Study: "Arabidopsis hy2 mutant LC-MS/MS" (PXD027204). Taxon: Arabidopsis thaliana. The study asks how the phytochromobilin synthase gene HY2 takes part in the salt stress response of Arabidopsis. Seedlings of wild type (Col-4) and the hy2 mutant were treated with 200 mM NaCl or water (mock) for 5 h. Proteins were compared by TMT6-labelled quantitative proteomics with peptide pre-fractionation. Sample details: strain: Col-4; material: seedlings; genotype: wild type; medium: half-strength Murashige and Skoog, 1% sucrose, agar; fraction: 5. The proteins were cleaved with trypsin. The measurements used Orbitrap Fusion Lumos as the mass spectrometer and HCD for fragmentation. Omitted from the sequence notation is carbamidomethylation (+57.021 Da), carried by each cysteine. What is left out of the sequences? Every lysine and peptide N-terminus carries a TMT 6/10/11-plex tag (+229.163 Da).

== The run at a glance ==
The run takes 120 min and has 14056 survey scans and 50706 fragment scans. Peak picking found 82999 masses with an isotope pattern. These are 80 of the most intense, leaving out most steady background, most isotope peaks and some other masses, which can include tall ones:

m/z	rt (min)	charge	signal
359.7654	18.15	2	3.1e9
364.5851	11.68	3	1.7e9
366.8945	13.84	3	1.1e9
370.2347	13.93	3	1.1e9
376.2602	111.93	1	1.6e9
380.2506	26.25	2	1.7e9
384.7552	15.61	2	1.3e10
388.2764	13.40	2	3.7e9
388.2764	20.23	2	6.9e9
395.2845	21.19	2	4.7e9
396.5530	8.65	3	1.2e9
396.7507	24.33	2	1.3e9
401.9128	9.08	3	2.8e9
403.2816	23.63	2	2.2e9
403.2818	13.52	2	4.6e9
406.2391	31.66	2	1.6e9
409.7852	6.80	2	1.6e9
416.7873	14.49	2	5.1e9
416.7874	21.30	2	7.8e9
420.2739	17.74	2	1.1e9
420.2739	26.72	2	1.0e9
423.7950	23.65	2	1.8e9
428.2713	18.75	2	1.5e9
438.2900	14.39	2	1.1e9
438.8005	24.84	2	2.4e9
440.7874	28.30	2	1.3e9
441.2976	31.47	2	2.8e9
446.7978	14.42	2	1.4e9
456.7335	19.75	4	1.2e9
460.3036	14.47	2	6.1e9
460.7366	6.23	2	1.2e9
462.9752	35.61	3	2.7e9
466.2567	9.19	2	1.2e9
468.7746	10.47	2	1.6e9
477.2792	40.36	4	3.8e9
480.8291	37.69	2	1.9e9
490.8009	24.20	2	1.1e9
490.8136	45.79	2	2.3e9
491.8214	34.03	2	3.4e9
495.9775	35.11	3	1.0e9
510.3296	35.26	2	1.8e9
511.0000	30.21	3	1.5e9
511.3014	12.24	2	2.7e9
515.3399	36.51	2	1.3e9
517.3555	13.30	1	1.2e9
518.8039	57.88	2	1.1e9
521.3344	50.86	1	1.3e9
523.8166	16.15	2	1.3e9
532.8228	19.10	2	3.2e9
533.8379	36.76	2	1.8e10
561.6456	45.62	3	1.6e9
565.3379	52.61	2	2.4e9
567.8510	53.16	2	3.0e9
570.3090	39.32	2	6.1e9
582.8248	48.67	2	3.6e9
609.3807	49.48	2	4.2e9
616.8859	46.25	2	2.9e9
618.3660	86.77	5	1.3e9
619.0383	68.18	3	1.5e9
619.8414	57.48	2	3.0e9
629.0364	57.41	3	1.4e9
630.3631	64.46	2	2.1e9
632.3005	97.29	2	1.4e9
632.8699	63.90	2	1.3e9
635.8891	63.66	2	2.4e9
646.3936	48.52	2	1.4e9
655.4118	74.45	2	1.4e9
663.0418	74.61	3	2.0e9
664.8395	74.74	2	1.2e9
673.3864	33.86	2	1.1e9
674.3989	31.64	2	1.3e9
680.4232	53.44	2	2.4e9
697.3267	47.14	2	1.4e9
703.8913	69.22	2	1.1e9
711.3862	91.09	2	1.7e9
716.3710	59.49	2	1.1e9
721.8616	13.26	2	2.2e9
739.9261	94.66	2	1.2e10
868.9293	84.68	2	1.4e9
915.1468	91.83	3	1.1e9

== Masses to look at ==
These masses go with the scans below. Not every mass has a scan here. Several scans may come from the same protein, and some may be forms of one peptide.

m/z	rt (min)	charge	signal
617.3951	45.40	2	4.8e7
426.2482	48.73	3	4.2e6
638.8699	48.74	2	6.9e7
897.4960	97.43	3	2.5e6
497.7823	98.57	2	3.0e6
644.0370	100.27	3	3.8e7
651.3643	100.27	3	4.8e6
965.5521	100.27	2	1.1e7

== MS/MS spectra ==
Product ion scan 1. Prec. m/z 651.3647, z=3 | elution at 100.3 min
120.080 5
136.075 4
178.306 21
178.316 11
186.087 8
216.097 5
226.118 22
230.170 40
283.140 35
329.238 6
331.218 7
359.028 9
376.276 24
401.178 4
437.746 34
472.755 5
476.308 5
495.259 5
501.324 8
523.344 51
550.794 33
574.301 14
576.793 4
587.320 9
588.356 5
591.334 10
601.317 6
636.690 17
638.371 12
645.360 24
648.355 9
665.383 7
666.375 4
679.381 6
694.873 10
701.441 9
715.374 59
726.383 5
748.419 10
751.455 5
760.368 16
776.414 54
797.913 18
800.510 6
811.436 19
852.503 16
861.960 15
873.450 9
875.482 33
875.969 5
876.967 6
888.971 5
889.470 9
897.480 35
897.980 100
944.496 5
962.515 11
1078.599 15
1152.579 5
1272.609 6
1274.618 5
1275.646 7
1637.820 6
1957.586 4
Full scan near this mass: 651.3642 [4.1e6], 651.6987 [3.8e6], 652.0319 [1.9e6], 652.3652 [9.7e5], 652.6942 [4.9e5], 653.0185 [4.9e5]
Marked peaks: y1 +K 376.28, y2 +F 523.34, y3 +D 638.37, y4 +I 751.46, y5 +T 852.50, y6²⁺ +D[+21.9819] 495.26, y7 +Y 1152.58, y7²⁺ 576.79, y10²⁺ +SLV 726.38, y12²⁺ +GI 811.44, b1 +T 331.22, b3 +GI 501.32, b4 +S 588.36, b5 +L 701.44, b6 +V 800.51, parent-H2O³⁺ 645.36, F immonium 120.08, Y immonium 136.08, whole tag 230.17
Best candidate: TGISLVYDTIDFK and a sodium ion in place of a proton (+21.982 Da), position not fixed by the fragments
Confidence in the match: 90%
From: Acid beta-fructofuranosidase 4, vacuolar (BFRUCT4, Q39041)

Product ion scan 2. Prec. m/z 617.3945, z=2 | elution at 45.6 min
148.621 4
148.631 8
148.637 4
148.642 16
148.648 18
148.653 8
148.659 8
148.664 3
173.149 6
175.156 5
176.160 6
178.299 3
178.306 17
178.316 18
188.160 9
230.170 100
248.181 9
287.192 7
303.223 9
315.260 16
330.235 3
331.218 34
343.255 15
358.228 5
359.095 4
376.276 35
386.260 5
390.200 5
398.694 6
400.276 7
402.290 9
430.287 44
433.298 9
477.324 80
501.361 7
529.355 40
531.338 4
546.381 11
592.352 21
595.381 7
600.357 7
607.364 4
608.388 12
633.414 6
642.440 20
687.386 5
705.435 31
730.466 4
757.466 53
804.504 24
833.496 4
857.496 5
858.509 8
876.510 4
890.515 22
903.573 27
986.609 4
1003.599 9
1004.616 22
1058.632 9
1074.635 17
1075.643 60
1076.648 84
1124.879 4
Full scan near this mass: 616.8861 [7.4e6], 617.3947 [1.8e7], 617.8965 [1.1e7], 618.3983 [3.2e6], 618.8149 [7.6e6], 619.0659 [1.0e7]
Marked peaks: y1 +K 376.28, y2 +T 477.32, y3 +D 592.35, y4 +L 705.44, y5 +V 804.50, y6 +V 903.57, b1 +T 331.22, b2 +V 430.29, b3 +V 529.36, b4 +L 642.44, b5 +D 757.47, b6 +T 858.51, a1 303.22, a2 402.29, a3 501.36, parent-H2O²⁺ 608.39, whole tag 230.17
Best candidate: TVVLDTK
Confidence in the match: 99%
From: Acid beta-fructofuranosidase 4, vacuolar (BFRUCT4, Q39041)

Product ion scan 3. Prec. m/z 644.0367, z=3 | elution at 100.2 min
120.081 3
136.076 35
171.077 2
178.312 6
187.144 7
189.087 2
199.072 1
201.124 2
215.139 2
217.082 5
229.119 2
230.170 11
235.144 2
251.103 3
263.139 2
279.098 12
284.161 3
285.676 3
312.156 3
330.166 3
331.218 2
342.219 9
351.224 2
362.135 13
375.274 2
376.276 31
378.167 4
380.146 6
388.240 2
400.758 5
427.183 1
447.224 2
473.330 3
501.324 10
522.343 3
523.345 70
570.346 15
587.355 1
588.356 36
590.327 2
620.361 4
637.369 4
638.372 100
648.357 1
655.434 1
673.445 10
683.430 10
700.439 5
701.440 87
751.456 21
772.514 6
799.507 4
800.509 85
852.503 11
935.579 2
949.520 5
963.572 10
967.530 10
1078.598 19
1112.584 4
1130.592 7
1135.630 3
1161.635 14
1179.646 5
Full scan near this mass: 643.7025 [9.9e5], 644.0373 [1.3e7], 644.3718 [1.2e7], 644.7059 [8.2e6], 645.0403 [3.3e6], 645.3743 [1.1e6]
Against scan 1, this peptide measures about 21.98 Da lighter. The peaks in common include scan 1's b4, b5, b6, y1, y2, y3, y4 and y5. Shifted by that mass: scan 1's y7 to 1130.59.
Marked peaks: y1 +K 376.28, y2 +F 523.35, y3 +D 638.37, y4 +I 751.46, y5 +T 852.50, y6 +D 967.53, y7 +Y 1130.59, b1 +T 331.22, b2 +G 388.24, b3 +I 501.32, b4 +S 588.36, b5 +L 701.44, b6 +V 800.51, b7 +Y 963.57, b8 +D 1078.60, b9 +T 1179.65, y3-H2O 620.36, y6-H2O 949.52, y7-H2O 1112.58, b4-H2O 570.35, b5-H2O 683.43, b9-H2O 1161.64, a3 473.33, a5 673.45, a6 772.51, a7 935.58, internal-TI-CO 187.14, internal-DT-CO 189.09, internal-DT-H2O 199.07, internal-IS 201.12, internal-TI 215.14, internal-DT 217.08, internal-ID 229.12, internal-VY-CO 235.14, internal-YD-CO 251.10, internal-VY 263.14, internal-YD 279.10, internal-DTI-H2O 312.16, internal-DTI 330.17, internal-YDT-H2O 362.14, internal-VYD 378.17, internal-YDT 380.15, F immonium 120.08, Y immonium 136.08, whole tag 230.17
Best candidate: TGISLVYDTIDFK
Confidence in the match: 99%
From: Acid beta-fructofuranosidase 4, vacuolar (BFRUCT4, Q39041)

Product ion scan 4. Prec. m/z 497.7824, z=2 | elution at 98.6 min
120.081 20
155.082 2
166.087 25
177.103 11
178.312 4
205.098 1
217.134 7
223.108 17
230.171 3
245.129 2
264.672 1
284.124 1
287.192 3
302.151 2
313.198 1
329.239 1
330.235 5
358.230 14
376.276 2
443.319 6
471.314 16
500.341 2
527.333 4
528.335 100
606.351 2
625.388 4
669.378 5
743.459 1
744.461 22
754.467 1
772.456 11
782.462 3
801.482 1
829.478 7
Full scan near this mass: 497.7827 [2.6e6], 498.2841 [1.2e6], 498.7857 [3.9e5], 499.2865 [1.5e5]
Marked peaks: y1 +F 166.09, y2 +G 223.11, b1 +G 287.19, b2 +A 358.23, b3 +L 471.31, b4 +G 528.34, b5 +P 625.39, b6 +F 772.46, b7 +G 829.48, y2-H2O 205.10, a2 330.24, a3 443.32, a4 500.34, a6 744.46, a7 801.48, internal-GP 155.08, internal-PF-CO 217.13, internal-PF 245.13, internal-GPF 302.15, F immonium 120.08, whole tag 230.17
Best candidate: GALGPFGF
Confidence in the match: 99%
From: Acid beta-fructofuranosidase 4, vacuolar (BFRUCT4, Q39041) (or a close relative)

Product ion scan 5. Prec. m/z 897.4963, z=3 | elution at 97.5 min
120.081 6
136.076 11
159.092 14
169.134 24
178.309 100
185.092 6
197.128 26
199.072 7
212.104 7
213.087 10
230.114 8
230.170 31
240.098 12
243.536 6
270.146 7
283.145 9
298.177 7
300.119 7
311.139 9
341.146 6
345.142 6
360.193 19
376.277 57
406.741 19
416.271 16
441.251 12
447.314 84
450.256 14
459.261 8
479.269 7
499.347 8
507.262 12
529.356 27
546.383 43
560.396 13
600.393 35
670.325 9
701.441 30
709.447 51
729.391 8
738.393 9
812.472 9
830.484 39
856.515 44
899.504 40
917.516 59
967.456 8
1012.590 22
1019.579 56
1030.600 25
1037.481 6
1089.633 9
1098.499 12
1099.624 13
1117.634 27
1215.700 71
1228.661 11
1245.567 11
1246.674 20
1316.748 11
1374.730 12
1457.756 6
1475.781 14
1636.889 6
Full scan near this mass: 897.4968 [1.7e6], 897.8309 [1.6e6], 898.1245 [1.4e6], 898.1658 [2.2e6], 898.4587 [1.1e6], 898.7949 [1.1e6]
Marked peaks: y1 +K 376.28, y2 +A 447.31, y3 +V 546.38, y4 +Y 709.45, y5 +F 856.52, y6 +Y 1019.58, y8 +PV 1215.70, y9 +T 1316.75, b2 +SV 416.27, b3 +L 529.36, b4 +A 600.39, b5 +T 701.44, b6 +E 830.48, b7 +S 917.52, b8 +L 1030.60, b9 +S 1117.63, b10 +E 1246.67, b11 +Q 1374.73, b12 +T 1475.78, b6-H2O 812.47, b7-H2O 899.50, b8-H2O 1012.59, b9-H2O 1099.62, b10-H2O 1228.66, a9 1089.63, internal-PV-CO 169.13, internal-PV 197.13, internal-QT-H2O 212.10, internal-QT 230.11, internal-YF-CO 283.15, internal-TPV 298.18, internal-YF 311.14, internal-SEQ 345.14, internal-PVY 360.19, internal-PVYF 507.26, internal-PVYFY 670.33, F immonium 120.08, Y immonium 136.08, whole tag 230.17
Best candidate: SVLATESLSEQTPVYFYVAK
Confidence in the match: 99%
From: Acid beta-fructofuranosidase 4, vacuolar (BFRUCT4, Q39041)

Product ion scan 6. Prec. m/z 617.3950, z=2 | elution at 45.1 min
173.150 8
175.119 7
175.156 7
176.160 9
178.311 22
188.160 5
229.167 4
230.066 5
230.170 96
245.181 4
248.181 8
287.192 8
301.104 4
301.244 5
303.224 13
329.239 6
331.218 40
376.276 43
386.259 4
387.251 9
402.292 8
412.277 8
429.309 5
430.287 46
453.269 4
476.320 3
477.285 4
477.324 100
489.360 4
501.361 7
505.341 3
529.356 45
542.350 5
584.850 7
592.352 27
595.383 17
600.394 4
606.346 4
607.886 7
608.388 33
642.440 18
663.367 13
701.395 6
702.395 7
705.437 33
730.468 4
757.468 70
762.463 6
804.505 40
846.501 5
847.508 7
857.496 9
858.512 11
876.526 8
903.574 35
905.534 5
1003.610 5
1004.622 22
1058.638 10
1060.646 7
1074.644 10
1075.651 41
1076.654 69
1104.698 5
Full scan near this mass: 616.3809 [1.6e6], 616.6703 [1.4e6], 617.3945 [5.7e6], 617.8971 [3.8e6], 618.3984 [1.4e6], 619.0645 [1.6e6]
The same precursor as scan 2. Shared peaks include that scan's b5, b6, y1, y2, y3, y4, y5 and y6.
Marked peaks: y1 +K 376.28, y2 +T 477.32, y3 +D 592.35, y4 +L 705.44, y5 +V 804.51, y6 +V 903.57, b1 +T 331.22, b2 +V 430.29, b3 +V 529.36, b4 +L 642.44, b5 +D 757.47, b6 +T 858.51, b2-H2O 412.28, a1 303.22, a2 402.29, a3 501.36, parent-H2O²⁺ 608.39, whole tag 230.17
Best candidate: TVVLDTK
Confidence in the match: 99%
From: Acid beta-fructofuranosidase 4, vacuolar (BFRUCT4, Q39041)

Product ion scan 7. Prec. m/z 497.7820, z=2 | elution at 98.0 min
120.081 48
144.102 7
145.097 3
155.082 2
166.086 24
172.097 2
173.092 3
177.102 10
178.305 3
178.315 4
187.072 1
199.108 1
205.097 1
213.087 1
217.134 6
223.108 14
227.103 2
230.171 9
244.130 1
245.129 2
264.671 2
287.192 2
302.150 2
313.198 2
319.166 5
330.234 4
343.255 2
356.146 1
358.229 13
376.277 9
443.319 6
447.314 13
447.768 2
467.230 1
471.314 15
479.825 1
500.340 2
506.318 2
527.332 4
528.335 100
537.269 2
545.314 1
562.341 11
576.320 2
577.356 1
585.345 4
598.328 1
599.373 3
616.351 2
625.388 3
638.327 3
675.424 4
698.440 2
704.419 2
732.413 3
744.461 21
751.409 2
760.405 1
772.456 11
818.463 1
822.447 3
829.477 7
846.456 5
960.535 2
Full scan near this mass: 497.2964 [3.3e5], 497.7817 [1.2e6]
The same precursor as scan 4. The peaks in common include scan 4's b2, b3, b4, b5, b6, b7, y1 and y2.
Marked peaks: y1 +F 166.09, y2 +G 223.11, y4 +PF 467.23, b1 +G 287.19, b2 +A 358.23, b3 +L 471.31, b4 +G 528.34, b5 +P 625.39, b6 +F 772.46, b7 +G 829.48, y2-H2O 205.10, a2 330.23, a3 443.32, a4 500.34, a6 744.46, internal-GP 155.08, internal-PF-CO 217.13, internal-PF 245.13, internal-GPF 302.15, F immonium 120.08, whole tag 230.17
Best candidate: GALGPFGF
Confidence in the match: 99%
From: Acid beta-fructofuranosidase 4, vacuolar (BFRUCT4, Q39041) (or a close relative)

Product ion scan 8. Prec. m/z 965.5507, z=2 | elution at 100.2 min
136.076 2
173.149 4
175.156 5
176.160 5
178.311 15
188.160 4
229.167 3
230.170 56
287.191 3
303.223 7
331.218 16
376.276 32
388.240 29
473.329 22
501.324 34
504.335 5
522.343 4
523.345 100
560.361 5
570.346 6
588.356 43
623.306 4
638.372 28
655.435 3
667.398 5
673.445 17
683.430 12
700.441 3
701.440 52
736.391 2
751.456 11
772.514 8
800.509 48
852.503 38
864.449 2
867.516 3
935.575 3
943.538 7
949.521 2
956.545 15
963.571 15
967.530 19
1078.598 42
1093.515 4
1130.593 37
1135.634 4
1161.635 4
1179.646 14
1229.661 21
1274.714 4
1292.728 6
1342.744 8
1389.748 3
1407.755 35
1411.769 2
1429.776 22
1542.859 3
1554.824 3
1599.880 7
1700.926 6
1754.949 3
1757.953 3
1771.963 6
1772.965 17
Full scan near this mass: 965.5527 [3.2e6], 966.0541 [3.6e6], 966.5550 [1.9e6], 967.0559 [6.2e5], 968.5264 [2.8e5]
Same neutral mass as scan 3, at another charge and at about the same time. Shared peaks include scan 3's b9, y1, y2, y3, y4, y5, y6 and y7.
Marked peaks: y1 +K 376.28, y2 +F 523.35, y3 +D 638.37, y4 +I 751.46, y5 +T 852.50, y6 +D 967.53, y7 +Y 1130.59, y8 +V 1229.66, y9 +L 1342.74, y10 +S 1429.78, y11 +I 1542.86, y12 +G 1599.88, b1 +T 331.22, b2 +G 388.24, b3 +I 501.32, b4 +S 588.36, b5 +L 701.44, b6 +V 800.51, b7 +Y 963.57, b8 +D 1078.60, b9 +T 1179.65, b10 +I 1292.73, b11 +D 1407.76, b12 +F 1554.82, y6-H2O 949.52, y10-H2O 1411.77, b4-H2O 570.35, b5-H2O 683.43, b9-H2O 1161.64, b10-H2O 1274.71, b11-H2O 1389.75, a1 303.22, a3 473.33, a4 560.36, a5 673.45, a6 772.51, a7 935.58, parent-H2O²⁺ 956.55, Y immonium 136.08, whole tag 230.17
Best candidate: TGISLVYDTIDFK
Confidence in the match: 99%
From: Acid beta-fructofuranosidase 4, vacuolar (BFRUCT4, Q39041)

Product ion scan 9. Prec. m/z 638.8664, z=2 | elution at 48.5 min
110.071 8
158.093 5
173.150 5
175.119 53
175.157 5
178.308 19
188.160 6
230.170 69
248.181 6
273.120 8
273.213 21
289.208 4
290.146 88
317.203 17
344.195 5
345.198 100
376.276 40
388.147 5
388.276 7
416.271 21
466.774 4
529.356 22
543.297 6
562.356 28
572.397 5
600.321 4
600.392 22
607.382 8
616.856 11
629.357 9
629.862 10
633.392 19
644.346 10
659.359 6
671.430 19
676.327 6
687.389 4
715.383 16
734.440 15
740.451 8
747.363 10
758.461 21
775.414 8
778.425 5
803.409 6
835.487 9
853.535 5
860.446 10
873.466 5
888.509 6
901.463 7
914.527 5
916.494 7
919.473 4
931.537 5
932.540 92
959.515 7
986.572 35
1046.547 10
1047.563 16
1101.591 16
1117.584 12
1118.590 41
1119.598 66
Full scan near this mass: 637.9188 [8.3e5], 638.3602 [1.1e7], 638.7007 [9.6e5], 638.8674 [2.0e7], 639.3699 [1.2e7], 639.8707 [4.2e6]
Marked peaks: y1 +K 376.28, y2 +W 562.36, y3 +A 633.39, y4 +T 734.44, y5 +T 835.49, y6 +P 932.54, y6²⁺ 466.77, b1 +D 345.20, b3 +PT 543.30, b4 +T 644.35, b5 +A 715.38, b6 +W 901.46, y6-H2O 914.53, a1 317.20, a5 687.39, a6 873.47, parent-H2O²⁺ 629.86, whole tag 230.17
Best candidate: DPTTAWK
Confidence in the match: 90%
From: Acid beta-fructofuranosidase 4, vacuolar (BFRUCT4, Q39041) (or a close relative)
Apparently also in the isolation window: SVLAASIDDR (2+, m/z 638.36): y1 175.12, y2 290.15, b2 416.27, b3 529.36, b4 600.39, b5 671.43, y6 676.33, y7 747.36, b6 758.46, y8 860.45, y9 959.52, b8 986.57

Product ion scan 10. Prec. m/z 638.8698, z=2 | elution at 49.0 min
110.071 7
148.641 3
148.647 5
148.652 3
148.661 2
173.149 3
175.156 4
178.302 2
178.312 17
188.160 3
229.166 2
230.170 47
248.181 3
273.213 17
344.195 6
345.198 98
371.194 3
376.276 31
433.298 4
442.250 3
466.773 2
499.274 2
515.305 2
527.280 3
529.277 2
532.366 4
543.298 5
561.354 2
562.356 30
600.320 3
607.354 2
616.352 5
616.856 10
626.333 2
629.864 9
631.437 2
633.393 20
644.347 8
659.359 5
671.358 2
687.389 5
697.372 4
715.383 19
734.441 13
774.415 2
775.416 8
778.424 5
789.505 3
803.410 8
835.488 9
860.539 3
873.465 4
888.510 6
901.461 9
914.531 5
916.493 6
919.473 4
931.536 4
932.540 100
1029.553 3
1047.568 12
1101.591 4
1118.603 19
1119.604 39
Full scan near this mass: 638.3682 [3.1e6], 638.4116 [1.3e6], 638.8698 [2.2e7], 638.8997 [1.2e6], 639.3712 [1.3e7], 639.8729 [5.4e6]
Same precursor as scan 9. Recurring here: scan 9's b6, y1, y2, y3, y4, y5, y6 and y6²⁺.
Marked peaks: y1 +K 376.28, y2 +W 562.36, y3 +A 633.39, y4 +T 734.44, y5 +T 835.49, y6 +P 932.54, y6²⁺ 466.77, b1 +D 345.20, b2 +P 442.25, b3 +T 543.30, b4 +T 644.35, b5 +A 715.38, b6 +W 901.46, y6-H2O 914.53, b4-H2O 626.33, b5-H2O 697.37, a3 515.31, a4 616.35, a5 687.39, a6 873.47, parent-H2O²⁺ 629.86, internal-PTTA 371.19, whole tag 230.17
Best candidate: DPTTAWK
Confidence in the match: 99%
From: Acid beta-fructofuranosidase 4, vacuolar (BFRUCT4, Q39041) (or a close relative)

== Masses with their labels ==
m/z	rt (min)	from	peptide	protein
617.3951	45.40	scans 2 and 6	TVVLDTK	BFRUCT4
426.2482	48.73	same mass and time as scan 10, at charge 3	DPTTAWK	BFRUCT4 (or a close relative)
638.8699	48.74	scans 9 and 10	DPTTAWK	BFRUCT4 (or a close relative)
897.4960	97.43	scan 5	SVLATESLSEQTPVYFYVAK	BFRUCT4
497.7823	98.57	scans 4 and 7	GALGPFGF	BFRUCT4 (or a close relative)
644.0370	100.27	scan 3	TGISLVYDTIDFK	BFRUCT4
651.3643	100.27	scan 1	TGISLVYDTIDFK and a sodium ion in place of a proton (+21.982 Da), position not fixed by the fragments	BFRUCT4
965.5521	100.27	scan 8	TGISLVYDTIDFK	BFRUCT4

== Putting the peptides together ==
- Scans 1, 2, 3, 4, 5, 6, 7, 8, 9 and 10: 5 peptides of Acid beta-fructofuranosidase 4, vacuolar (BFRUCT4, Q39041). These scans cover residues 259-265, 282-294, 430-436 and 520-547 of its 664 residues. 2 of the peptides could also come from a close relative.